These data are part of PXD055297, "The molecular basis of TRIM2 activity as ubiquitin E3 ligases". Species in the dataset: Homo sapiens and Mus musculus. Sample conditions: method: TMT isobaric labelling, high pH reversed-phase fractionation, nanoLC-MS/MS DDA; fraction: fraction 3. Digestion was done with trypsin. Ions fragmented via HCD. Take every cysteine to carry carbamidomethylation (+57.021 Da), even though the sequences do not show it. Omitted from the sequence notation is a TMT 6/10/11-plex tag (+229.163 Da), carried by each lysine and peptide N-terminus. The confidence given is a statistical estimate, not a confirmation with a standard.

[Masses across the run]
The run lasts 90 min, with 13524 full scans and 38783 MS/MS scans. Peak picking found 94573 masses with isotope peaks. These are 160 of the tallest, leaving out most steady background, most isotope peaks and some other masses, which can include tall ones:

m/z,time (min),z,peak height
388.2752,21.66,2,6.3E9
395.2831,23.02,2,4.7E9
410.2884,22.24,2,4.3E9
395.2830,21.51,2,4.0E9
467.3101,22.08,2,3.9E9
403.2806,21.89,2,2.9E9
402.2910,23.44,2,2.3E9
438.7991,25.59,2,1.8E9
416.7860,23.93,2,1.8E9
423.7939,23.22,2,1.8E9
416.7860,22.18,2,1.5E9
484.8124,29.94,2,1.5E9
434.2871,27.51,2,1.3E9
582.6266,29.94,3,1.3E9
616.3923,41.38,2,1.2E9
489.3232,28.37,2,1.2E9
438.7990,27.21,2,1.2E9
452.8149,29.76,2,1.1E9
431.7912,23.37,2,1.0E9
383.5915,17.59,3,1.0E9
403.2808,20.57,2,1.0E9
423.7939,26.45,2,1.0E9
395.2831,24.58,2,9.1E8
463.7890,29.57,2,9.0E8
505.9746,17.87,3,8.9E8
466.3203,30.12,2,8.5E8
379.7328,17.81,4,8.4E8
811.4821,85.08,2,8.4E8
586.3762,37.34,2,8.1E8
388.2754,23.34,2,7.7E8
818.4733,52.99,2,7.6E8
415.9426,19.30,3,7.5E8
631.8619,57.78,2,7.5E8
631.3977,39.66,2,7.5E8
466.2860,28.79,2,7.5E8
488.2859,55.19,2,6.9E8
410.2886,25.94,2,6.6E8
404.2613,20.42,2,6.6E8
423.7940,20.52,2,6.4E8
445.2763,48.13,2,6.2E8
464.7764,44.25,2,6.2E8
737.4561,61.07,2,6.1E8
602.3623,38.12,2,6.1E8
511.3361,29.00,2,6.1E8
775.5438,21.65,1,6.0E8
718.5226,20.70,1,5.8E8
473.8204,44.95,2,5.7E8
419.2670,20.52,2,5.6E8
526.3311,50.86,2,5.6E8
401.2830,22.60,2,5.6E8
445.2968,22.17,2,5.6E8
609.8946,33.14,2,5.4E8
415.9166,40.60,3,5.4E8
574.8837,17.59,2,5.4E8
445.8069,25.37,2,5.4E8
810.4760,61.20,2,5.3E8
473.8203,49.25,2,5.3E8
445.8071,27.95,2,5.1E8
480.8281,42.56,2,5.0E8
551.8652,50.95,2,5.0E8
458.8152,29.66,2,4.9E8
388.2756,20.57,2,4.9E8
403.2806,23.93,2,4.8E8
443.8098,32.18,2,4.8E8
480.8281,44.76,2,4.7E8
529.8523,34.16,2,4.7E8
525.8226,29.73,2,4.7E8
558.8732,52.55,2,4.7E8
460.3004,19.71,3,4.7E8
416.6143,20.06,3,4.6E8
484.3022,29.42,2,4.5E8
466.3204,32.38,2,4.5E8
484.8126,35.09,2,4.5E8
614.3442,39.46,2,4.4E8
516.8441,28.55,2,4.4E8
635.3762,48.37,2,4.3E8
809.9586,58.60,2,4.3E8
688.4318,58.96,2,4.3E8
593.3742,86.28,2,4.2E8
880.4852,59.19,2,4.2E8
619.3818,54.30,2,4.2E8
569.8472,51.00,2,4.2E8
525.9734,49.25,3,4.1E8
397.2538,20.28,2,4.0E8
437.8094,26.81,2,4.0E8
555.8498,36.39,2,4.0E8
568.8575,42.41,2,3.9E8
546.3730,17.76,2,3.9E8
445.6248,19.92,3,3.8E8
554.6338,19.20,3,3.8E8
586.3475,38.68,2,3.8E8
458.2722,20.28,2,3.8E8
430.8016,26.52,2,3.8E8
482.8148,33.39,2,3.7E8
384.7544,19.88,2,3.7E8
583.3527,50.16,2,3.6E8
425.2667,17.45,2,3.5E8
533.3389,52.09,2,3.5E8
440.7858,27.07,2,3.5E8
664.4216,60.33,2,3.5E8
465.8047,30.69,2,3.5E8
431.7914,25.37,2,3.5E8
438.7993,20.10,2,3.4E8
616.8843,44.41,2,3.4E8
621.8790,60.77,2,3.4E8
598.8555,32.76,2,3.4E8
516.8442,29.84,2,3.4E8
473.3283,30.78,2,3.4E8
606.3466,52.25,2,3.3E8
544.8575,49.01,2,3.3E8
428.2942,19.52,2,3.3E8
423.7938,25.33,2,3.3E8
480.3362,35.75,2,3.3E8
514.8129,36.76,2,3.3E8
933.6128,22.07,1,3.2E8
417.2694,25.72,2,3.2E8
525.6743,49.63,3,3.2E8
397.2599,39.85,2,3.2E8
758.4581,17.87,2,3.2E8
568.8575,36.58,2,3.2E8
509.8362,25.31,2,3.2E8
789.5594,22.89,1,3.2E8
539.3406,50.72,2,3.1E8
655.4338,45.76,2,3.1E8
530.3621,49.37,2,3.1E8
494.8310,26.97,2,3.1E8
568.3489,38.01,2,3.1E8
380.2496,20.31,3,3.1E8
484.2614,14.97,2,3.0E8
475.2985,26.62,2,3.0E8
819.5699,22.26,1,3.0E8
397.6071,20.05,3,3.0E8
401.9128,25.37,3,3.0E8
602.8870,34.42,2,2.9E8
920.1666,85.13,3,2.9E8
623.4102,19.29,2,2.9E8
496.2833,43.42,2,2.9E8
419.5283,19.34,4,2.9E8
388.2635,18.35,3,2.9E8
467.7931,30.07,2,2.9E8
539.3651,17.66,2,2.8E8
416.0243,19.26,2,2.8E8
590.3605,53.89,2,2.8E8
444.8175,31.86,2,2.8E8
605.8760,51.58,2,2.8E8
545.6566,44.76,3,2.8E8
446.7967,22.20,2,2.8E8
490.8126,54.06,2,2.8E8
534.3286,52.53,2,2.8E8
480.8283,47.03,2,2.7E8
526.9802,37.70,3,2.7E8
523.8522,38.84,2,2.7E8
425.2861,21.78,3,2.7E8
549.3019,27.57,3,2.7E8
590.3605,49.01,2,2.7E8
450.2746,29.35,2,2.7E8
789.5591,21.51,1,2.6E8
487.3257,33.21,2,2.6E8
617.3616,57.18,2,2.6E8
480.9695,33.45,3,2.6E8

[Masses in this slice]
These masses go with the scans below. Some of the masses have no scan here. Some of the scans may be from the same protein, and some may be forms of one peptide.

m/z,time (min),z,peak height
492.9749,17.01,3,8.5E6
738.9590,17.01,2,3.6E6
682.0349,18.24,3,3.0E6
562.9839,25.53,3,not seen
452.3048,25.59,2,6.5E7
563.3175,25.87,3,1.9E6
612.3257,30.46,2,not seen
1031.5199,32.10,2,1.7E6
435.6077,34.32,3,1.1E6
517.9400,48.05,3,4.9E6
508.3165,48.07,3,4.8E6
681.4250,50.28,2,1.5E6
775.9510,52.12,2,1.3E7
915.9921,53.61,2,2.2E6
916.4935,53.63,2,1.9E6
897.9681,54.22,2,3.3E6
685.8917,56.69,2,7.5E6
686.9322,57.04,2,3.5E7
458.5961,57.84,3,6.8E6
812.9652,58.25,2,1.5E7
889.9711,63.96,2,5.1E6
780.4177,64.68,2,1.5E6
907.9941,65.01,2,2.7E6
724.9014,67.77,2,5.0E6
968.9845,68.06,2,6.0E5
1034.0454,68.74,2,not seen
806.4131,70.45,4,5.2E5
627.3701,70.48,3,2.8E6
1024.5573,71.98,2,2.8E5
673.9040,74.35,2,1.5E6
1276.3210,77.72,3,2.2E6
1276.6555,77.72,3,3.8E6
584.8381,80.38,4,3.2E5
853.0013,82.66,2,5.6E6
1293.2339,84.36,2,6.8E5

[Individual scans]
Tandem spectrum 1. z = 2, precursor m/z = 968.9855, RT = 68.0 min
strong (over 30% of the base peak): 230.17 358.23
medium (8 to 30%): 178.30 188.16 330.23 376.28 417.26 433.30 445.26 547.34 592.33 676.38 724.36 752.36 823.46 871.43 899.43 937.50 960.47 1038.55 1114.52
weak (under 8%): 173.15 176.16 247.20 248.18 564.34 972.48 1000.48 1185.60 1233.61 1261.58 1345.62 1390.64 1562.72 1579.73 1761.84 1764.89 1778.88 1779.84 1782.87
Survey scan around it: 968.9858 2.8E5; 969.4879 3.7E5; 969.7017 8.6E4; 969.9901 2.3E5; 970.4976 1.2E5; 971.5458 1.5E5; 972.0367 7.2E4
Fragment annotation: 376.28 (y1), 433.30 (y2), 547.34 (y3), 676.38 (y4), 823.46 (y5), 937.50 (y6), 1038.55 (y7), 1185.60 (y8), 1345.62 (y9), 1579.73 (y11), 358.23 (b1), 445.26 (b2), 592.33 (b3), 752.36 (b4), 899.43 (b5), 1000.48 (b6), 1114.52 (b7), 1261.58 (b8), 1390.64 (b9), 1562.72 (y11-NH3), 330.23 (a1), 417.26 (a2), 564.34 (a3), 724.36 (a4), 871.43 (a5), 972.48 (a6), 960.47 (precursor-NH3²⁺), 230.17 (intact tag)
Assignment: QSFCFTNFENGK (secure)
From: Fibrillin-2 (Fbn2, Q61555)

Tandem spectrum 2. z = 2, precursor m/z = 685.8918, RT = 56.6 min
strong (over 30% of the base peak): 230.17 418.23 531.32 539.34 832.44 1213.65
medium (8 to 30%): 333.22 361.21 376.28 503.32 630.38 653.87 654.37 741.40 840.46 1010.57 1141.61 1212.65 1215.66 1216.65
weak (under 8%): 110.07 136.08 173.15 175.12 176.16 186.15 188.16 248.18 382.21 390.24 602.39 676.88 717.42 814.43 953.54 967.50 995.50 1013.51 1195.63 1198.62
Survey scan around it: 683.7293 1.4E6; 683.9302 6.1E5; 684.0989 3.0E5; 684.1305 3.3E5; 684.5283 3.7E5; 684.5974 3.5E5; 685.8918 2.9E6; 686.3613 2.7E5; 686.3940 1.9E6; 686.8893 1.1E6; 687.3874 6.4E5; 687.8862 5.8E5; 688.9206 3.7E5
Fragment annotation: 376.28 (y1), 539.34 (y2), 654.37 (y3), 741.40 (y4), 840.46 (y5), 953.54 (y6), 1010.57 (y7), 361.21 (b1), 418.23 (b2), 531.32 (b3), 630.38 (b4), 717.42 (b5), 832.44 (b6), 995.50 (b7), 814.43 (b6-H2O), 333.22 (a1), 390.24 (a2), 503.32 (a3), 602.39 (a4), 676.88 (precursor-H2O²⁺), 136.08 (imm Y), 230.17 (intact tag)
Assignment: MGIVSDYK (secure)
From: Ubiquitin-like modifier-activating enzyme 5 (Uba5, Q8VE47)

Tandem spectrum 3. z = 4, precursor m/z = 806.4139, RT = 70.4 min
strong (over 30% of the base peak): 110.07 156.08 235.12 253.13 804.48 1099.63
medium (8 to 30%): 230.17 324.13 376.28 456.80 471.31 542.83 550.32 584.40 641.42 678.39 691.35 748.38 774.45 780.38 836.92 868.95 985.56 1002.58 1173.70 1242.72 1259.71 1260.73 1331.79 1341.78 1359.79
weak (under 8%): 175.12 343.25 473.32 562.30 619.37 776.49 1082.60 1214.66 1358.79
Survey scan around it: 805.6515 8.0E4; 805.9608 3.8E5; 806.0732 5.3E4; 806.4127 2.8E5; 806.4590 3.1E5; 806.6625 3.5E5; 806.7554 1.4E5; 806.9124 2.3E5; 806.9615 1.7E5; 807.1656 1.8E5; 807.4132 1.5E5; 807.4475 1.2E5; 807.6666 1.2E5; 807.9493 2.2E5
Fragment annotation: 175.12 (y1), 678.39 (y5), 1002.58 (y8), 1099.63 (y9), 550.32 (y9²⁺), 1214.66 (y10), 780.38 (b11²⁺), 836.92 (b12²⁺), 985.56 (y8-NH3), 1082.60 (y9-NH3), 324.13 (int(HAD)), 110.07 (imm H), 230.17 (intact tag)
Assignment: DLM(+15.99)LM(+15.99)SHLQDNIQHADPPVQILYNR (probable)
From: Eukaryotic translation initiation factor 3 subunit C (Eif3c, Q8R1B4) (or a close relative)

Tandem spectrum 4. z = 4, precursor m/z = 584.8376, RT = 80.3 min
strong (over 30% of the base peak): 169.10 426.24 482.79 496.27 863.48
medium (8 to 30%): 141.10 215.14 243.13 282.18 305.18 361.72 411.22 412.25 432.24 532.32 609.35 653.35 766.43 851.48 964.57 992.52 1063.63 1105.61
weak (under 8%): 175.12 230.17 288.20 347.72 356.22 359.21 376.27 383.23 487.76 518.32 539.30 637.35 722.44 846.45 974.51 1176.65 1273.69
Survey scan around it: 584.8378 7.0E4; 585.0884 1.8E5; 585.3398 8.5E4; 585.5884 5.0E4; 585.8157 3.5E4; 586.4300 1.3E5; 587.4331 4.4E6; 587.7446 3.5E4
Fragment annotation: 175.12 (y1), 288.20 (y2), 539.30 (y4), 653.35 (y5), 766.43 (y6), 863.48 (y7), 432.24 (y7²⁺), 992.52 (y8), 1105.61 (y9), 1176.65 (y10), 1273.69 (y11), 637.35 (y11²⁺), 359.21 (b1), 496.27 (b2), 609.35 (b3), 305.18 (b3²⁺), 722.44 (b4), 361.72 (b4²⁺), 851.48 (b5), 426.24 (b5²⁺), 964.57 (b6), 482.79 (b6²⁺), 1063.63 (b7), 532.32 (b7²⁺), 846.45 (y7-NH3), 974.51 (y8-H2O), 487.76 (y8-H2O²⁺), 141.10 (int(PA-CO)), 169.10 (int(PA)), 215.14 (int(LE-CO)), 243.13 (int(LE)), 282.18 (int(PAI)), 356.22 (int(ILE)), 411.22 (int(PAIE)), 230.17 (intact tag)
Assignment: EHILELVPAIEPLNNHIR (secure)
From: Fibrillin-2 (Fbn2, Q61555)

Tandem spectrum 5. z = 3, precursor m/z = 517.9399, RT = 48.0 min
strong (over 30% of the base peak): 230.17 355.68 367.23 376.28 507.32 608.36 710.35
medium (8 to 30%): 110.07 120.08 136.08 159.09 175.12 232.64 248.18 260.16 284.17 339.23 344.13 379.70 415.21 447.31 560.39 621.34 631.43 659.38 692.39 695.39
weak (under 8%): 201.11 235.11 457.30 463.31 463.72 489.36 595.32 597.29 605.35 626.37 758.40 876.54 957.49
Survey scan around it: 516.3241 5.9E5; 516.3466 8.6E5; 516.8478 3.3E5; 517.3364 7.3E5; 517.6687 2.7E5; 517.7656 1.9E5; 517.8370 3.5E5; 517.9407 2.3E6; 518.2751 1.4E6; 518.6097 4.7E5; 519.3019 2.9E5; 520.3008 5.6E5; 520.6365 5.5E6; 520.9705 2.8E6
Fragment annotation: 376.28 (y1), 507.32 (y2), 608.36 (y3), 695.39 (y4), 957.49 (y6), 367.23 (b1), 232.64 (b2²⁺), 595.32 (b3), 710.35 (b4), 355.68 (b4²⁺), 463.72 (b6-H2O²⁺), 339.23 (a1), 235.11 (int(FS)), 344.13 (int(PMD)), 110.07 (imm H), 120.08 (imm F), 230.17 (intact tag)
Assignment: HPMDFSTMK (secure)
From: Bromodomain-containing protein 7 (Brd7, O88665)

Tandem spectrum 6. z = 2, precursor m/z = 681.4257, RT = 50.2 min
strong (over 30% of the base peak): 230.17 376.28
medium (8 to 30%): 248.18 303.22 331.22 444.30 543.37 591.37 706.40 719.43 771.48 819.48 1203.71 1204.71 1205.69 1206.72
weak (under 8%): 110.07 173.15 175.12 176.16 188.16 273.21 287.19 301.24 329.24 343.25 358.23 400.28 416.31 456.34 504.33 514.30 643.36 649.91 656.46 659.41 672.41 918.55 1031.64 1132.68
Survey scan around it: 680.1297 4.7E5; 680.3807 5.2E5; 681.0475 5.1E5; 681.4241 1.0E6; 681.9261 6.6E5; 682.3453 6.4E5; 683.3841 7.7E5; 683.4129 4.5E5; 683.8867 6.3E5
Fragment annotation: 376.28 (y1), 504.33 (y2), 819.48 (y5), 918.55 (y6), 1031.64 (y7), 331.22 (b1), 444.30 (b2), 543.37 (b3), 303.22 (a1), 416.31 (a2), 672.41 (precursor-H2O²⁺), 230.17 (intact tag)
Assignment: TIVDSLQK (uncertain); else TIVDLSQK (outside chance)
Two adjacent residues could be the other way round.
From: Olfactory receptor (Or4c104, Q8VF94), if the peptide is right

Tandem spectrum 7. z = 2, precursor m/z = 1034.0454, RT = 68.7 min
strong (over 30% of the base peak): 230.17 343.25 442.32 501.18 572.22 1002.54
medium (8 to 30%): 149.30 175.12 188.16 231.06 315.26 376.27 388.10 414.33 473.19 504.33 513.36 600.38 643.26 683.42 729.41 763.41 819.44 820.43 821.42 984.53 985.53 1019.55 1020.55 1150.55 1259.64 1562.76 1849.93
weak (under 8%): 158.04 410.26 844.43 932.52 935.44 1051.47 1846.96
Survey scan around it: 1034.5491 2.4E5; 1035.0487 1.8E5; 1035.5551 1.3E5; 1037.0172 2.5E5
Fragment annotation: 376.27 (y1), 504.33 (y2), 819.44 (y5), 932.52 (y6), 1019.55 (y7), 343.25 (b1), 442.32 (b2), 513.36 (b3), 600.38 (b4), 1002.54 (y7-NH3), 683.42 (b5-CH4SO), 729.41 (b5-H2O), 984.53 (b7-CH4SO), 315.26 (a1), 414.33 (a2), 230.17 (intact tag), 1020.55 (y7 M+1)
Assignment: IVASM(+15.99)WDSLGEEQK (secure)
From: TOX high mobility group box family member 3 (Tox3, Q80W03) (or a close relative)

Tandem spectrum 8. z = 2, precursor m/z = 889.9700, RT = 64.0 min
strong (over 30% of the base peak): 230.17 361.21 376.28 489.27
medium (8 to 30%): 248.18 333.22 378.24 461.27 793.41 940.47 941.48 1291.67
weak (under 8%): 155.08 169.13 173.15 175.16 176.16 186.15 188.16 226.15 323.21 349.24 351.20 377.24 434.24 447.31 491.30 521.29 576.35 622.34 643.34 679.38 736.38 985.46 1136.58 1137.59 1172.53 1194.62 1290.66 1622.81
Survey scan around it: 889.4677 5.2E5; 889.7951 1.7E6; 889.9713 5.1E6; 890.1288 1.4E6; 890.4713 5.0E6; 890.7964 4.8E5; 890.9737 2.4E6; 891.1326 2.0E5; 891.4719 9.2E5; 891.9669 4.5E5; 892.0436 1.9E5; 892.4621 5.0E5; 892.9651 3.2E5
Fragment annotation: 376.28 (y1), 491.30 (y2), 622.34 (y3), 736.38 (y4), 793.41 (y5), 940.47 (y6), 1290.66 (y10), 361.21 (b1), 489.27 (b2), 643.34 (b4), 333.22 (a1), 461.27 (a2), 155.08 (int(PG)), 351.20 (int(PGPV)), 230.17 (intact tag), 941.48 (y6 M+1)
Assignment: MQPGPVFGNMDK (secure)
From: VIP36-like protein (Lman2l, P59481)

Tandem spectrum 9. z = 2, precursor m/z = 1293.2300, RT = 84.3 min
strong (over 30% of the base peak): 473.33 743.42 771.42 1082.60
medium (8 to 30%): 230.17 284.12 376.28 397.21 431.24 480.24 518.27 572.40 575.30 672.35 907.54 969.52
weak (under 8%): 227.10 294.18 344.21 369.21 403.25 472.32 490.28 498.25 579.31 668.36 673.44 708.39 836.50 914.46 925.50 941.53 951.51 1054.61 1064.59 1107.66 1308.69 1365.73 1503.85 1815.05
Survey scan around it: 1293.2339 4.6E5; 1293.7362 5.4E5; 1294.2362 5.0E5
Fragment annotation: 376.28 (y1), 473.33 (y2), 572.40 (y3), 673.44 (y4), 836.50 (y5), 907.54 (y6), 1107.66 (y8), 1503.85 (y12), 1815.05 (y15), 344.21 (b1), 431.24 (b2), 518.27 (b3), 575.30 (b4), 672.35 (b5), 771.42 (b6), 969.52 (b8), 1082.60 (b9), 1308.69 (b11), 1365.73 (b12), 743.42 (y12-H2O²⁺), 951.51 (b8-H2O), 1064.59 (b9-H2O), 403.25 (a2), 490.28 (a3), 941.53 (a8), 1054.61 (a9), 227.10 (int(PE)), 284.12 (int(PEG)), 294.18 (int(PVP)), 397.21 (int(LPEG)), 498.25 (int(PEGIT)), 230.17 (intact tag)
Assignment: NSSGPVPTLPEGITVAYTVPK (secure)
From: Ubiquitin-like modifier-activating enzyme 5 (Uba5, Q8VE47)

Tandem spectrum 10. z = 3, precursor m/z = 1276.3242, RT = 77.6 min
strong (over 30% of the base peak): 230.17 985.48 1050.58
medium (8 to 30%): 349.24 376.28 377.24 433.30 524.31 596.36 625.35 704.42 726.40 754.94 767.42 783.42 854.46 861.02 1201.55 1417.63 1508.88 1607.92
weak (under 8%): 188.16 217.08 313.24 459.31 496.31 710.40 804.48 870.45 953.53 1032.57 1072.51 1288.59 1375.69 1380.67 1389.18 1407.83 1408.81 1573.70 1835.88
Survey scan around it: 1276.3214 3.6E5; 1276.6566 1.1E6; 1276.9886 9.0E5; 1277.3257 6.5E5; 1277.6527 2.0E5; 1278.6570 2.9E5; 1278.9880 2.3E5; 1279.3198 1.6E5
Fragment annotation: 376.28 (y1), 433.30 (y2), 596.36 (y3), 710.40 (y4), 767.42 (y5), 854.46 (y6), 953.53 (y7), 1050.58 (y8), 1407.83 (y9), 704.42 (y9²⁺), 1508.88 (y10), 754.94 (y10²⁺), 804.48 (y11²⁺), 861.02 (y12²⁺), 377.24 (b1), 524.31 (b2), 625.35 (b3), 726.40 (b4), 783.42 (b5), 870.45 (b6), 985.48 (b7), 1072.51 (b8), 1201.55 (b9), 1288.59 (b10), 1417.63 (b11), 1389.18 (b22²⁺), 1032.57 (y8-H2O), 1573.70 (b13-H2O), 1380.67 (b22-NH3²⁺), 349.24 (a1), 496.31 (a2), 217.08 (int(SE)), 459.31 (int(TK)), 230.17 (intact tag)
Assignment: FFTTGSDSESESSLSGEELVTKPVSGNYGK (secure)
From: Eukaryotic translation initiation factor 3 subunit C (Eif3c, Q8R1B4)

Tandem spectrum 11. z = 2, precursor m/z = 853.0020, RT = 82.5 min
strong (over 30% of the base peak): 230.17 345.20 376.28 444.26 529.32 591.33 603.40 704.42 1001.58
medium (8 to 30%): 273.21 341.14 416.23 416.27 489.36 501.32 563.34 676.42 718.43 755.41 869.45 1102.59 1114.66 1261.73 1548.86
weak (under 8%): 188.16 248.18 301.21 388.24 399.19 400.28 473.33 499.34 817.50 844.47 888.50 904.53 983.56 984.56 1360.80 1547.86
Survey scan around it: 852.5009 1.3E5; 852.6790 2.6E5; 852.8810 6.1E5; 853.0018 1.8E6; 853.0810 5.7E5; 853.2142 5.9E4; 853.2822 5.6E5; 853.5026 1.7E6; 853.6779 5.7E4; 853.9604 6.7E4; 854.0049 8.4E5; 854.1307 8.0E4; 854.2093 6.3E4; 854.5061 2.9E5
Fragment annotation: 376.28 (y1), 489.36 (y2), 603.40 (y3), 718.43 (y4), 817.50 (y5), 904.53 (y6), 1001.58 (y7), 1114.66 (y8), 1261.73 (y9), 1360.80 (y10), 345.20 (b1), 444.26 (b2), 591.33 (b3), 704.42 (b4), 888.50 (b6), 1102.59 (b8), 983.56 (y7-H2O), 984.56 (y7-NH3), 416.27 (a2), 563.34 (a3), 676.42 (a4), 399.19 (int(PSVD)), 230.17 (intact tag)
Assignment: DVFLPSVDNLK (secure)
From: VIP36-like protein (Lman2l, P59481)

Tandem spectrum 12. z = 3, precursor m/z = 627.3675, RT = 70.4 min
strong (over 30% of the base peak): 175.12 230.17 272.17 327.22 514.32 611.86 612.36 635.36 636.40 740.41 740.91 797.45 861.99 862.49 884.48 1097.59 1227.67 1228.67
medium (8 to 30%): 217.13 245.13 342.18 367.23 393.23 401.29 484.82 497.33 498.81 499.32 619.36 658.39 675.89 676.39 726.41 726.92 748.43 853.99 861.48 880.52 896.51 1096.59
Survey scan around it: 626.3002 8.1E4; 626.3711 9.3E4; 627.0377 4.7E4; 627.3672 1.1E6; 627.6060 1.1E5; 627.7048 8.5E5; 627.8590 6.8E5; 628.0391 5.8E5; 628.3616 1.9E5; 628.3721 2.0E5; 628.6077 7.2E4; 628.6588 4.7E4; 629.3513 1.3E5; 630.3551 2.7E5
Fragment annotation: 175.12 (y1), 401.29 (y3), 658.39 (y5), 884.48 (y7), 1227.67 (y10), 797.45 (y13²⁺), 497.33 (b3), 327.22 (b4²⁺), 498.81 (b7²⁺), 611.86 (b9²⁺), 675.89 (b10²⁺), 740.41 (b11²⁺), 636.40 (b4-NH3), 367.23 (b5-NH3²⁺), 880.52 (b6-NH3), 230.17 (intact tag), 499.32 (b7²⁺ M+1), 612.36 (b9²⁺ M+1), 676.39 (b10²⁺ M+1), 740.91 (b11²⁺ M+1), 1228.67 (y10 M+1)
Assignment: GPLRPFVPEQELLR (secure)
From: Alpha-tubulin N-acetyltransferase 1 (Atat1, Q8K341)

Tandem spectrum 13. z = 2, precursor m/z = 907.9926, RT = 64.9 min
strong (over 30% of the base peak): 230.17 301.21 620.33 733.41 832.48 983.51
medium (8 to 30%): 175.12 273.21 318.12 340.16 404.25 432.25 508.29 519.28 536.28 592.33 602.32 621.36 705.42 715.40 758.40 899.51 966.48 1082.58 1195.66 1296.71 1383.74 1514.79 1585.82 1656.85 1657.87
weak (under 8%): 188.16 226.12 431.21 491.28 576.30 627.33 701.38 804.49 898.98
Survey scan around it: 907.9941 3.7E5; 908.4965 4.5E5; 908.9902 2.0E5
Fragment annotation: 175.12 (y1), 701.38 (y6), 758.40 (y7), 983.51 (y9), 1082.58 (y10), 1195.66 (y11), 1296.71 (y12), 1383.74 (y13), 1514.79 (y14), 301.21 (b1), 432.25 (b2), 519.28 (b3), 620.33 (b4), 733.41 (b5), 832.48 (b6), 318.12 (y2-NH3), 431.21 (y3-NH3), 627.33 (y5-NH3), 966.48 (y9-NH3), 602.32 (b4-H2O), 715.40 (b5-H2O), 273.21 (a1), 404.25 (a2), 491.28 (a3), 592.33 (a4), 705.42 (a5), 804.49 (a6), 898.98 (precursor-H2O²⁺), 226.12 (int(PQ)), 340.16 (int(PQGG)), 536.28 (int(PQGGPV)), 230.17 (intact tag)
Assignment: AMSTLVPQGGPVLCR (secure)
From: Metastasis-associated protein MTA2 (Mta2, Q9R190)

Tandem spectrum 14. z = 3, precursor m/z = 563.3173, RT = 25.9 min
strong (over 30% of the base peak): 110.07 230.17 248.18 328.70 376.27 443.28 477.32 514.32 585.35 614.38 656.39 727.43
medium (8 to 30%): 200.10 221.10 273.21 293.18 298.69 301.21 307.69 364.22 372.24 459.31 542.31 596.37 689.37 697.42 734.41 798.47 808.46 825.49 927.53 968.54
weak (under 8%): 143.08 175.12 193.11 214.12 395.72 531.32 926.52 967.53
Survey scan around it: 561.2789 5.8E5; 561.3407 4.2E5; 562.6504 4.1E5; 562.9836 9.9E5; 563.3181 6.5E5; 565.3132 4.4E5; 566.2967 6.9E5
Fragment annotation: 376.27 (y1), 477.32 (y2), 614.38 (y3), 307.69 (y3²⁺), 301.21 (b1), 372.24 (b2), 443.28 (b3), 514.32 (b4), 585.35 (b5), 656.39 (b6), 727.43 (b7), 798.47 (b8), 926.52 (b9), 459.31 (y2-H2O), 596.37 (y3-H2O), 298.69 (y3-H2O²⁺), 697.42 (y4-CH4SO), 273.21 (a1), 143.08 (int(AA)), 200.10 (int(AQ)), 214.12 (int(AAA)), 110.07 (imm H), 230.17 (intact tag), 927.53 (b9 M+1)
Assignment: AAAAAAAAQM(+15.99)HTK as its M+1 isotope (secure)
From: Microtubule cross-linking factor 3 (Mtcl3, Q6NZL0)

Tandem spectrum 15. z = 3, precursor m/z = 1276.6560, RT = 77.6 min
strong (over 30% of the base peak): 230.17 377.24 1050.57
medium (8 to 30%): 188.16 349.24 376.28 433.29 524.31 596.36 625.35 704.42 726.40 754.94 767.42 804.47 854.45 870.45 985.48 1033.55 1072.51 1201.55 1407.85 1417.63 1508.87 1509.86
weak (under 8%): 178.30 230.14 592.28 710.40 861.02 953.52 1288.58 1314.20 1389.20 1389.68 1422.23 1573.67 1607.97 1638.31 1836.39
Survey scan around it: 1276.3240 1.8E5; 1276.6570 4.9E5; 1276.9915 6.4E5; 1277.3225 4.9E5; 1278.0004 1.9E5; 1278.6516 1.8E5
Fragment annotation: 376.28 (y1), 433.29 (y2), 596.36 (y3), 710.40 (y4), 767.42 (y5), 854.45 (y6), 953.52 (y7), 1050.57 (y8), 704.42 (y9²⁺), 1508.87 (y10), 754.94 (y10²⁺), 804.47 (y11²⁺), 861.02 (y12²⁺), 377.24 (b1), 524.31 (b2), 625.35 (b3), 726.40 (b4), 870.45 (b6), 985.48 (b7), 1072.51 (b8), 1201.55 (b9), 1288.58 (b10), 1417.63 (b11), 1033.55 (y8-NH3), 1573.67 (b13-H2O), 349.24 (a1), 230.17 (intact tag), 1509.86 (y10 M+1)
Assignment: FFTTGSDSESESSLSGEELVTKPVSGNYGK as its M+1 isotope (secure)
From: Eukaryotic translation initiation factor 3 subunit C (Eif3c, Q8R1B4)

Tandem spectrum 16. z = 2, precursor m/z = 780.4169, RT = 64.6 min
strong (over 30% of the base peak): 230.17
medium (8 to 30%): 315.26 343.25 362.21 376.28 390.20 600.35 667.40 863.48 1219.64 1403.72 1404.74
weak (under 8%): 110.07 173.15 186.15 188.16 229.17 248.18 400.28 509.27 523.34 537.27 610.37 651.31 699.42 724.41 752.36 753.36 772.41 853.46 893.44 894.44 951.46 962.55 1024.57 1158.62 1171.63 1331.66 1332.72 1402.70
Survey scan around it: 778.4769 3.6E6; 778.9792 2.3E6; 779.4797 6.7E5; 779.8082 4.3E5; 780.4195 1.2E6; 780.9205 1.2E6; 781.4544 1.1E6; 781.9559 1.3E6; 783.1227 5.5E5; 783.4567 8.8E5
Fragment annotation: 376.28 (y1), 523.34 (y2), 610.37 (y3), 667.40 (y4), 390.20 (b1), 537.27 (b2), 651.31 (b3), 893.44 (b5), 362.21 (a1), 509.27 (a2), 230.17 (intact tag)
Assignment: CFNEIGSFK (secure)
From: Fibrillin-2 (Fbn2, Q61555)

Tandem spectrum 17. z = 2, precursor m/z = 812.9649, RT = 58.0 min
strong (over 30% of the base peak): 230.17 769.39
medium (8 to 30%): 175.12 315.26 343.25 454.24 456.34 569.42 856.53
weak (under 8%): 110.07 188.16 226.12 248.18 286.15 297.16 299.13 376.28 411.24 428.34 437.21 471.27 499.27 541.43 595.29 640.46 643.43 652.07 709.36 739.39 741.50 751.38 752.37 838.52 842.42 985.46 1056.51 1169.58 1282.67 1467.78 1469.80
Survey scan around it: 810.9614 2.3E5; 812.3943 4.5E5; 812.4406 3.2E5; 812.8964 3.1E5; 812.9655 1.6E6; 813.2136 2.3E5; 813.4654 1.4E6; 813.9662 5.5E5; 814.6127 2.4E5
Fragment annotation: 175.12 (y1), 471.27 (y4), 769.39 (y8), 985.46 (y10), 1056.51 (y11), 1169.58 (y12), 1282.67 (y13), 343.25 (b1), 456.34 (b2), 569.42 (b3), 640.46 (b4), 741.50 (b5), 856.53 (b6), 286.15 (y2-NH3), 454.24 (y4-NH3), 751.38 (y8-H2O), 752.37 (y8-NH3), 838.52 (b6-H2O), 315.26 (a1), 428.34 (a2), 541.43 (a3), 297.16 (int(PAQ)), 299.13 (int(PGGS)), 230.17 (intact tag)
Assignment: LLLATDPGGSPAQR (secure)
From: Alpha-tubulin N-acetyltransferase 1 (Atat1, Q8K341)

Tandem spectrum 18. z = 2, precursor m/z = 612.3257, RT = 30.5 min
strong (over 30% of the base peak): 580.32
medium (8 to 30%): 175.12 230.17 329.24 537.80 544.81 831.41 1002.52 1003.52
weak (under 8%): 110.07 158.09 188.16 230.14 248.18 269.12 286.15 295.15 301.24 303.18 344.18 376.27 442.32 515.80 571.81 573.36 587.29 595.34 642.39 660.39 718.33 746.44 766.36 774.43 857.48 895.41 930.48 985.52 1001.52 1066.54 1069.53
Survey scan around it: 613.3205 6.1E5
Fragment annotation: 175.12 (y1), 303.18 (y2), 895.41 (y7), 329.24 (b1), 442.32 (b2), 573.36 (b3), 660.39 (b4), 774.43 (b5), 158.09 (y1-NH3), 286.15 (y2-NH3), 587.29 (y5-CH4SO), 718.33 (y6-CH4SO), 831.41 (y7-CH4SO), 301.24 (a1), 746.44 (a5), 580.32 (precursor-CH4SO²⁺), 230.17 (intact tag)
Assignment: VLMSNM(+15.99)QR (secure)
From: Microtubule cross-linking factor 3 (Mtcl3, Q6NZL0)

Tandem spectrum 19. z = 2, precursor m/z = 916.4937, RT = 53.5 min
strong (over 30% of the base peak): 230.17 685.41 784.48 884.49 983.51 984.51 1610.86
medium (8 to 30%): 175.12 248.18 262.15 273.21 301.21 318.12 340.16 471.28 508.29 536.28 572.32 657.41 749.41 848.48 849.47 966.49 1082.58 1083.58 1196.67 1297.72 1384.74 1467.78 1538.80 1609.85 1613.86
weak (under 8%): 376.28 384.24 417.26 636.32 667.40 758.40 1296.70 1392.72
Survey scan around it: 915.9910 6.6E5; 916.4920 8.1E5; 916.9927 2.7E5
Fragment annotation: 175.12 (y1), 758.40 (y7), 983.51 (y9), 1082.58 (y10), 1296.70 (y12), 301.21 (b1), 636.32 (b4), 749.41 (b5), 848.48 (b6), 318.12 (y2-NH3), 966.49 (y9-NH3), 384.24 (b2-CH4SO), 471.28 (b3-CH4SO), 572.32 (b4-CH4SO), 685.41 (b5-CH4SO), 784.48 (b6-CH4SO), 273.21 (a1), 340.16 (int(PQGG)), 536.28 (int(PQGGPV)), 230.17 (intact tag), 984.51 (y9 M+1), 1083.58 (y10 M+1), 1297.72 (y12 M+1)
Assignment: AM(+15.99)STLVPQGGPVLCR as its M+1 isotope (secure)
From: Metastasis-associated protein MTA2 (Mta2, Q9R190)

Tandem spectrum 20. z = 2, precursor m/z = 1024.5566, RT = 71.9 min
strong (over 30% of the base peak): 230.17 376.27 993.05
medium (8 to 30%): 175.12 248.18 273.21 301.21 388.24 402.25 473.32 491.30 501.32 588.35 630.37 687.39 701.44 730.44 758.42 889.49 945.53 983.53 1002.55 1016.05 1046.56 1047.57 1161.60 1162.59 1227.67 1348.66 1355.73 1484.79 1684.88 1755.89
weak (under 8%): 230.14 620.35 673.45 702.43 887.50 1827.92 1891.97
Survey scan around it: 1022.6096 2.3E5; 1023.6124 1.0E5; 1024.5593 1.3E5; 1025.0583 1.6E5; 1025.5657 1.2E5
Fragment annotation: 376.27 (y1), 491.30 (y2), 945.53 (y7), 1046.56 (y8), 1161.60 (y9), 388.24 (b2), 501.32 (b3), 588.35 (b4), 701.44 (b5), 887.50 (b6), 1002.55 (b7), 687.39 (y4-NH3), 473.32 (a3), 1016.05 (precursor-NH3²⁺), 230.17 (intact tag), 1047.57 (y8 M+1)
Assignment: TGLSLWDTGPSNVDK (secure)
From: Serine/threonine-protein kinase Chk1 (Chek1, O35280)

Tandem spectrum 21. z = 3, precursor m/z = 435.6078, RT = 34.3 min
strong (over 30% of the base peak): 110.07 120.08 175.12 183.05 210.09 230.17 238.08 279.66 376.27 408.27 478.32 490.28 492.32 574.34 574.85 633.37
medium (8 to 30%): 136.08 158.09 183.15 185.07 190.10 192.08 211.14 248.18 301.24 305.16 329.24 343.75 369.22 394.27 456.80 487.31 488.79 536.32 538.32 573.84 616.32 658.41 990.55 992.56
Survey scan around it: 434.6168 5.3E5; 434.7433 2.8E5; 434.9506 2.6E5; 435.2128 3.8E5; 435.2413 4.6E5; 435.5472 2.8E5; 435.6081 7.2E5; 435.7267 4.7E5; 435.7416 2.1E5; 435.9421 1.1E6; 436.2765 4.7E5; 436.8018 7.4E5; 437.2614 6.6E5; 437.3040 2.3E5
Fragment annotation: 175.12 (y1), 490.28 (y4), 488.79 (y6²⁺), 329.24 (b1), 343.75 (b2²⁺), 408.27 (b3²⁺), 456.80 (b4²⁺), 492.32 (b5²⁺), 158.09 (y1-NH3), 305.16 (y2-NH3), 301.24 (a1), 120.08 (imm F), 230.17 (intact tag)
Assignment: VKEPAFR (secure)
From: Small vasohibin-binding protein (Svbp, Q99LQ4)

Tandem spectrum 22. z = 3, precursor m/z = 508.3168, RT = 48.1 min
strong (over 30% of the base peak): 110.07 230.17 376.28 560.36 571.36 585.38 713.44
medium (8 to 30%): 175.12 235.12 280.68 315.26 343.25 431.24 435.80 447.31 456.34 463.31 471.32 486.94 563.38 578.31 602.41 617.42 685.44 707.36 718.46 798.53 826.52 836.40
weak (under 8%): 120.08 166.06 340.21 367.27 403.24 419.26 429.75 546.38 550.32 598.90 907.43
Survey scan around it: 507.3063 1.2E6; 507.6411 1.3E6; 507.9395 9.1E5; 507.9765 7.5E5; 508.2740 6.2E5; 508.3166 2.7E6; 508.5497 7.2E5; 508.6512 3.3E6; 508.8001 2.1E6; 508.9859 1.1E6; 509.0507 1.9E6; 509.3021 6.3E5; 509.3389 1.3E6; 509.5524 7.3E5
Fragment annotation: 376.28 (y1), 463.31 (y2), 560.36 (y3), 280.68 (y3²⁺), 343.25 (b1), 456.34 (b2), 585.38 (b3), 713.44 (b4), 826.52 (b5), 340.21 (y4-H2O²⁺), 315.26 (a1), 685.44 (a4), 798.53 (a5), 235.12 (int(HP)), 110.07 (imm H), 230.17 (intact tag)
Assignment: LIEQIHPSK (secure)
From: Serine/threonine-protein phosphatase 6 regulatory subunit 1 (Ppp6r1, Q7TSI3)

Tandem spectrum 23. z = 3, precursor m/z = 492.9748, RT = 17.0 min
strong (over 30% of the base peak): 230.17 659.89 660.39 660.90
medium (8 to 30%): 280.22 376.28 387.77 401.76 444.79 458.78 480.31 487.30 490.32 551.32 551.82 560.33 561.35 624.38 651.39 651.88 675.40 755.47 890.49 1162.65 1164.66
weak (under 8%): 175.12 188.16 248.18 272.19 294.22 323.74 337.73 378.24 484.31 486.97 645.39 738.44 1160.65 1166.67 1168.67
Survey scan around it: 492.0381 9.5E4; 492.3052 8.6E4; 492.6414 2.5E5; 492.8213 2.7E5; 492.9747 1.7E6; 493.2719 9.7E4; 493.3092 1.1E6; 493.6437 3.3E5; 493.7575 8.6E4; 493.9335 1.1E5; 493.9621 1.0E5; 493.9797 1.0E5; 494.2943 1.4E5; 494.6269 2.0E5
Fragment annotation: 376.28 (y1), 490.32 (y2), 561.35 (y3), 675.40 (y4), 890.49 (y6), 294.22 (b1²⁺), 337.73 (b2²⁺), 401.76 (b3²⁺), 458.78 (b4²⁺), 551.32 (b6²⁺), 486.97 (precursor-H2O³⁺), 487.30 (precursor-NH3³⁺), 230.17 (intact tag)
Assignment: KSQNANK (secure)
From: Thioredoxin-related transmembrane protein 4 (Tmx4, Q8C0L0)

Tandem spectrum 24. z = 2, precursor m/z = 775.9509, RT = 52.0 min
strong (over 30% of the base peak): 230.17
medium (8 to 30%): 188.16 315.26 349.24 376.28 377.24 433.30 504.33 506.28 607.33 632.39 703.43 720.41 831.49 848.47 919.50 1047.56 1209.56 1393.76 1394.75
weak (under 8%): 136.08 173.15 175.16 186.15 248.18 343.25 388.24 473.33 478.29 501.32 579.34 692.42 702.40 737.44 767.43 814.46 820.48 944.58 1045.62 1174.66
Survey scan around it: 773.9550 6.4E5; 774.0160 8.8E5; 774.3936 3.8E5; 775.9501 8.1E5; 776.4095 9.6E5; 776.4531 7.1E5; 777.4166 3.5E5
Fragment annotation: 376.28 (y1), 433.30 (y2), 504.33 (y3), 632.39 (y4), 703.43 (y5), 831.49 (y6), 944.58 (y7), 1045.62 (y8), 1174.66 (y9), 377.24 (b1), 506.28 (b2), 607.33 (b3), 720.41 (b4), 848.47 (b5), 919.50 (b6), 1047.56 (b7), 814.46 (y6-NH3), 702.40 (b4-H2O), 349.24 (a1), 478.29 (a2), 579.34 (a3), 692.42 (a4), 820.48 (a5), 767.43 (precursor-NH3²⁺), 230.17 (intact tag)
Assignment: FETLQAQAGK (secure)
From: Keratin, type II cytoskeletal 7 (Krt7, Q9DCV7) (or a close relative)

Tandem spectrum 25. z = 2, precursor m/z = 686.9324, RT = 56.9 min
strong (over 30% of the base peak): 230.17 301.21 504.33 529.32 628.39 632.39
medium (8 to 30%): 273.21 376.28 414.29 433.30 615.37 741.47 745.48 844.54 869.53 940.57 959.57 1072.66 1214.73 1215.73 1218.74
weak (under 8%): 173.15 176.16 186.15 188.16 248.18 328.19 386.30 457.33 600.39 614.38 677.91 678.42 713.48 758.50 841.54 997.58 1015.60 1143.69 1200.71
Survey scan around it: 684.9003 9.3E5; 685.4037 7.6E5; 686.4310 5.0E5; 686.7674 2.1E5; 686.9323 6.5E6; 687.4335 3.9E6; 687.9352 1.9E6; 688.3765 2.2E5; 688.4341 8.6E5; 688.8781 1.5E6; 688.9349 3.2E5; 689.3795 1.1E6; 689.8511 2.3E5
Fragment annotation: 376.28 (y1), 433.30 (y2), 504.33 (y3), 632.39 (y4), 745.48 (y5), 844.54 (y6), 959.57 (y7), 1072.66 (y8), 301.21 (b1), 414.29 (b2), 529.32 (b3), 628.39 (b4), 741.47 (b5), 869.53 (b6), 940.57 (b7), 997.58 (b8), 614.38 (y4-H2O), 615.37 (y4-NH3), 273.21 (a1), 386.30 (a2), 600.39 (a4), 713.48 (a5), 841.54 (a6), 678.42 (precursor-NH3²⁺), 328.19 (int(LDV)), 230.17 (intact tag)
Assignment: ALDVIQAGK (secure)
From: DnaJ homolog subfamily C member 8 (Dnajc8, Q6NZB0)

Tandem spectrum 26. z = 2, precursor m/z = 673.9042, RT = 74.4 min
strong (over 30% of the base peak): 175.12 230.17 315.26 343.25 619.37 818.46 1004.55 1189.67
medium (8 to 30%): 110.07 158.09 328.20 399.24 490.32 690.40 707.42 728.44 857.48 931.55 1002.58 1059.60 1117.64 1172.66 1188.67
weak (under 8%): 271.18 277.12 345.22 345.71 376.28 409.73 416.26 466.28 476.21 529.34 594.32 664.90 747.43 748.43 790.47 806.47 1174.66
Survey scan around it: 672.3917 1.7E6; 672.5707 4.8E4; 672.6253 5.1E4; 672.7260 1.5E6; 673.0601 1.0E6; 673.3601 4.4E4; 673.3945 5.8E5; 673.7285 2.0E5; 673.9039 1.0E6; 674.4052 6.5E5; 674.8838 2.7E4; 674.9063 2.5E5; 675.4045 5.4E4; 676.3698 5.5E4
Fragment annotation: 175.12 (y1), 345.22 (y3), 416.26 (y4), 529.34 (y5), 728.44 (y7), 857.48 (y8), 1004.55 (y9), 343.25 (b1), 490.32 (b2), 619.37 (b3), 690.40 (b4), 818.46 (b5), 931.55 (b6), 1002.58 (b7), 1059.60 (b8), 158.09 (y1-NH3), 271.18 (y2-NH3), 328.20 (y3-NH3), 399.24 (y4-NH3), 315.26 (a1), 790.47 (a5), 664.90 (precursor-H2O²⁺), 277.12 (int(FE)), 476.21 (int(FEAQ)), 230.17 (intact tag)
Assignment: IFEAQIAGLR (secure)
From: Keratin, type II cytoskeletal 7 (Krt7, Q9DCV7) (or a close relative)

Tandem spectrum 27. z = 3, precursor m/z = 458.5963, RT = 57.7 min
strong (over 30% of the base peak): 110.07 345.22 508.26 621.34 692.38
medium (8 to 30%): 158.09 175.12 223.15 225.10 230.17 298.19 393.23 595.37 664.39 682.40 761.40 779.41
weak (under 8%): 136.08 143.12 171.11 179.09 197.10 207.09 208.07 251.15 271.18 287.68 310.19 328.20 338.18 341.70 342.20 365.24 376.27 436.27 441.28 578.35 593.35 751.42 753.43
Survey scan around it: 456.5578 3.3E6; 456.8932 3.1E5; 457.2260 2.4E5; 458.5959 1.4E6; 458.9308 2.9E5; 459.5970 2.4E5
Fragment annotation: 175.12 (y1), 345.22 (y3), 595.37 (y5), 298.19 (y5²⁺), 682.40 (y6), 341.70 (y6²⁺), 753.43 (y7), 393.23 (b1), 508.26 (b2), 621.34 (b3), 692.38 (b4), 779.41 (b5), 158.09 (y1-NH3), 271.18 (y2-NH3), 328.20 (y3-NH3), 441.28 (y4-NH3), 578.35 (y5-NH3), 664.39 (y6-H2O), 761.40 (b5-H2O), 365.24 (a1), 593.35 (a3), 751.42 (a5), 143.12 (int(LG-CO)), 171.11 (int(LG)), 197.10 (int(SH-CO)), 207.09 (int(SH-H2O)), 223.15 (int(HL-CO)), 225.10 (int(SH)), 251.15 (int(HL)), 338.18 (int(SHL)), 110.07 (imm H), 136.08 (imm Y), 230.17 (intact tag)
Assignment: YDLASHLGIR (secure)
From: Microtubule cross-linking factor 3 (Mtcl3, Q6NZL0)

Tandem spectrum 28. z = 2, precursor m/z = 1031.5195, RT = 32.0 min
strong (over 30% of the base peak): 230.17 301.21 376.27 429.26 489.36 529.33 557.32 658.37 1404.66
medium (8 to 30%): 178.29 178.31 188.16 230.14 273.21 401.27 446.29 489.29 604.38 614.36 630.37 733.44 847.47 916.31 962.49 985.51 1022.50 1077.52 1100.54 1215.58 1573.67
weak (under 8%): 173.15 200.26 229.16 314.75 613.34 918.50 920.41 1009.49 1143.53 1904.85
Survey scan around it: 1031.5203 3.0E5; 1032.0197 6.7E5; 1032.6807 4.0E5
Fragment annotation: 376.27 (y1), 489.36 (y2), 604.38 (y3), 847.47 (y5), 962.49 (y6), 1077.52 (y7), 1404.66 (y10), 301.21 (b1), 429.26 (b2), 557.32 (b3), 658.37 (b4), 985.51 (b7), 1100.54 (b8), 1573.67 (b12), 273.21 (a1), 401.27 (a2), 529.33 (a3), 630.37 (a4), 230.17 (intact tag)
Assignment: AQQTPTEDDNEDLK (secure)
From: Microtubule cross-linking factor 3 (Mtcl3, Q6NZL0)

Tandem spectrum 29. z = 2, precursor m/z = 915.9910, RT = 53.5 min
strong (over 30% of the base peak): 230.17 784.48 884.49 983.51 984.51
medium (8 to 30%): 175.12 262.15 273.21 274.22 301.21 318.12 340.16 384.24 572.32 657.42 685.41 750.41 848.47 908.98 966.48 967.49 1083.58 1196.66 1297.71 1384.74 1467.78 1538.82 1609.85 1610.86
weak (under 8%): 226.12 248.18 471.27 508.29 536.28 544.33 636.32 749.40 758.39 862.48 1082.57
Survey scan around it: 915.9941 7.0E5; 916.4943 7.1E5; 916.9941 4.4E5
Relative to scan 13, this peptide measures about 16.00 Da heavier. Recurring here: scan 13's b1, y1, y7, y9 and y10. Shifted by that mass: scan 13's b4 to 636.32, b5 to 749.40, b6 to 848.47.
Fragment annotation: 175.12 (y1), 758.39 (y7), 983.51 (y9), 1082.57 (y10), 301.21 (b1), 636.32 (b4), 749.40 (b5), 848.47 (b6), 318.12 (y2-NH3), 966.48 (y9-NH3), 384.24 (b2-CH4SO), 471.27 (b3-CH4SO), 572.32 (b4-CH4SO), 685.41 (b5-CH4SO), 784.48 (b6-CH4SO), 273.21 (a1), 340.16 (int(PQGG)), 536.28 (int(PQGGPV)), 230.17 (intact tag), 984.51 (y9 M+1)
Assignment: AM(+15.99)STLVPQGGPVLCR (probable)
From: Metastasis-associated protein MTA2 (Mta2, Q9R190)

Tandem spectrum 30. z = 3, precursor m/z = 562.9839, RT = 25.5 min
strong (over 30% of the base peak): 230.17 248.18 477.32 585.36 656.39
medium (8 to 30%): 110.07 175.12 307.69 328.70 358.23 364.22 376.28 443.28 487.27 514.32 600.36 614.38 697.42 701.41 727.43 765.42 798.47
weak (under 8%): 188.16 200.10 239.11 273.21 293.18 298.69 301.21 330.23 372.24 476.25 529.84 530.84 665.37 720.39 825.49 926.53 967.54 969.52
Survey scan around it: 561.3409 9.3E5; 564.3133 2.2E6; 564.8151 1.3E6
Fragment annotation: 376.28 (y1), 477.32 (y2), 614.38 (y3), 307.69 (y3²⁺), 301.21 (b1), 372.24 (b2), 443.28 (b3), 514.32 (b4), 585.36 (b5), 656.39 (b6), 727.43 (b7), 798.47 (b8), 926.53 (b9), 298.69 (y3-H2O²⁺), 697.42 (y4-CH4SO), 273.21 (a1), 200.10 (int(AQ)), 239.11 (int(HT)), 110.07 (imm H), 230.17 (intact tag)
Assignment: AAAAAAAAQM(+15.99)HTK (secure)
From: Microtubule cross-linking factor 3 (Mtcl3, Q6NZL0)

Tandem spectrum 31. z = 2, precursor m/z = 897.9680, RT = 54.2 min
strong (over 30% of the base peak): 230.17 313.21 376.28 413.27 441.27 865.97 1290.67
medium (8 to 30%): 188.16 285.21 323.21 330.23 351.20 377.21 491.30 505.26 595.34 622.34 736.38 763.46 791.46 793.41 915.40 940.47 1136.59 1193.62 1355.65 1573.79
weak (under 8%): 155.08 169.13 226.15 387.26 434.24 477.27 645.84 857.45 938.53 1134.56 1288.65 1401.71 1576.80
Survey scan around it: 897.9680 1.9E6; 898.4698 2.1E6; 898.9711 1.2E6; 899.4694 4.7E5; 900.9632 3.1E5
Compared with scan 8, this peptide measures about 16.00 Da heavier. Recurring here: that scan's y1, y2, y3, y4, y5, y6 and y10. Shifted by that mass: scan 8's b1 to 377.21, b2 to 505.26.
Fragment annotation: 376.28 (y1), 491.30 (y2), 622.34 (y3), 736.38 (y4), 793.41 (y5), 940.47 (y6), 1136.59 (y8), 1193.62 (y9), 1290.67 (y10), 645.84 (y10²⁺), 377.21 (b1), 505.26 (b2), 1401.71 (y11-NH3), 441.27 (b2-CH4SO), 595.34 (b4-CH4SO), 791.46 (b6-CH4SO), 938.53 (b7-CH4SO), 1355.65 (b11-CH4SO), 477.27 (a2), 865.97 (precursor-CH4SO²⁺), 351.20 (int(PGPV)), 230.17 (intact tag)
Assignment: M(+15.99)QPGPVFGNMDK (secure)
From: VIP36-like protein (Lman2l, P59481)

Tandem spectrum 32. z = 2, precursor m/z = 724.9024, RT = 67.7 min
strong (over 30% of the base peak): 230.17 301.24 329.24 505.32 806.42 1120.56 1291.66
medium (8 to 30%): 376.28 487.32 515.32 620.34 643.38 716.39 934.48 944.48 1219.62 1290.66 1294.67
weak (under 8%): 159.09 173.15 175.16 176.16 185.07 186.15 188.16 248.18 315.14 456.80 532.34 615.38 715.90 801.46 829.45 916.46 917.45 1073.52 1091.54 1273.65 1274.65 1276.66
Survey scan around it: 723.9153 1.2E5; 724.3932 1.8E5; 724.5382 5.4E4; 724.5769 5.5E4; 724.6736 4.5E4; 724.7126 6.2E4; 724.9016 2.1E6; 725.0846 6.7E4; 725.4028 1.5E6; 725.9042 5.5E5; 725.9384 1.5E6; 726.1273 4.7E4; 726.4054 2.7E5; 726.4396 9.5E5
Fragment annotation: 376.28 (y1), 505.32 (y2), 620.34 (y3), 806.42 (y4), 934.48 (y5), 1120.56 (y6), 329.24 (b1), 515.32 (b2), 643.38 (b3), 829.45 (b4), 944.48 (b5), 1073.52 (b6), 917.45 (y5-NH3), 301.24 (a1), 615.38 (a3), 801.46 (a4), 715.90 (precursor-H2O²⁺), 716.39 (precursor-NH3²⁺), 315.14 (int(WQ)), 159.09 (imm W), 230.17 (intact tag)
Assignment: VWQWDEK (secure)
From: Transcription elongation factor SPT6 (Supt6h, Q62383)

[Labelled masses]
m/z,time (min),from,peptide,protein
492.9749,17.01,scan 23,KSQNANK,Tmx4
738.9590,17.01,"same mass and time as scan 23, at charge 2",KSQNANK,Tmx4
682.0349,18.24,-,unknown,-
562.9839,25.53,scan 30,AAAAAAAAQM(+15.99)HTK,Mtcl3
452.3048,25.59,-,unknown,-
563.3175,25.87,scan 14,AAAAAAAAQM(+15.99)HTK as its M+1 isotope,Mtcl3
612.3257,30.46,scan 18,VLMSNM(+15.99)QR,Mtcl3
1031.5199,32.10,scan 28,AQQTPTEDDNEDLK,Mtcl3
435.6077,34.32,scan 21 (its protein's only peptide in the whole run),VKEPAFR,Svbp (rests on one peptide)
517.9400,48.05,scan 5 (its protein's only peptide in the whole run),HPMDFSTMK,Brd7 (rests on one peptide)
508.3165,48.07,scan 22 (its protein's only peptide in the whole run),LIEQIHPSK,Ppp6r1 (rests on one peptide)
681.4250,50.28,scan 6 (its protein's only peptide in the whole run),TIVDSLQK (uncertain),"Or4c104, if the peptide is right (rests on one peptide)"
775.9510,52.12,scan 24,FETLQAQAGK,Krt7 (or a close relative)
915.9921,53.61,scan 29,AM(+15.99)STLVPQGGPVLCR,Mta2
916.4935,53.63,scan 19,AM(+15.99)STLVPQGGPVLCR as its M+1 isotope,Mta2
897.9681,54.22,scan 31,M(+15.99)QPGPVFGNMDK,Lman2l
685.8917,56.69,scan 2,MGIVSDYK,Uba5
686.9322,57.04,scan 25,ALDVIQAGK,Dnajc8
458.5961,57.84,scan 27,YDLASHLGIR,Mtcl3
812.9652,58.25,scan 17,LLLATDPGGSPAQR,Atat1
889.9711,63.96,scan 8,MQPGPVFGNMDK,Lman2l
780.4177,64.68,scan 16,CFNEIGSFK,Fbn2
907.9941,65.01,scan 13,AMSTLVPQGGPVLCR,Mta2
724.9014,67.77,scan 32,VWQWDEK,Supt6h
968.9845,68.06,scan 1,QSFCFTNFENGK,Fbn2
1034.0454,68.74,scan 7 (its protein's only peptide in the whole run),IVASM(+15.99)WDSLGEEQK,Tox3 (or a close relative) (rests on one peptide)
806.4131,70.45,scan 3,DLM(+15.99)LM(+15.99)SHLQDNIQHADPPVQILYNR,Eif3c (or a close relative)
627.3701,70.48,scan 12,GPLRPFVPEQELLR,Atat1
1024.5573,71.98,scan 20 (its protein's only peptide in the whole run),TGLSLWDTGPSNVDK,Chek1 (rests on one peptide)
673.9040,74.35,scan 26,IFEAQIAGLR,Krt7 (or a close relative)
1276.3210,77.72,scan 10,FFTTGSDSESESSLSGEELVTKPVSGNYGK,Eif3c
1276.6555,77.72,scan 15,FFTTGSDSESESSLSGEELVTKPVSGNYGK as its M+1 isotope,Eif3c
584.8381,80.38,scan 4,EHILELVPAIEPLNNHIR,Fbn2
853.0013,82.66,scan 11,DVFLPSVDNLK,Lman2l
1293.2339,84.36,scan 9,NSSGPVPTLPEGITVAYTVPK,Uba5

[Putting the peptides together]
- Scans 1, 4 and 16: 3 peptides of Fibrillin-2 (Fbn2, Q61555). These scans cover residues 1983-1991, 2094-2105 and 2811-2828 of its 2907 residues.
- Scans 2 and 9: 2 peptides of Ubiquitin-like modifier-activating enzyme 5 (Uba5, Q8VE47). These scans cover residues 60-67 and 355-375 of its 403 residues.
- Scans 3, 10 and 15: 2 peptides of Eukaryotic translation initiation factor 3 subunit C (Eif3c, Q8R1B4). These scans cover residues 4-33 and 585-609 of its 911 residues. 1 of the peptides could also come from a close relative.
- Scans 8, 11 and 31: 2 peptides of VIP36-like protein (Lman2l, P59481). These scans cover residues 138-149 and 287-297 of its 347 residues.
- Scans 12 and 17: 2 peptides of Alpha-tubulin N-acetyltransferase 1 (Atat1, Q8K341). These scans cover residues 280-293 and 306-319 of its 421 residues.
- Scans 14, 18, 27, 28 and 30: 4 peptides of Microtubule cross-linking factor 3 (Mtcl3, Q6NZL0). These scans cover residues 268-280, 511-524 and 726-743 of its 945 residues.
- Scans 24 and 26: 2 peptides of Keratin, type II cytoskeletal 7 (Krt7, Q9DCV7). These scans cover residues 134-143 and 281-290 of its 457 residues.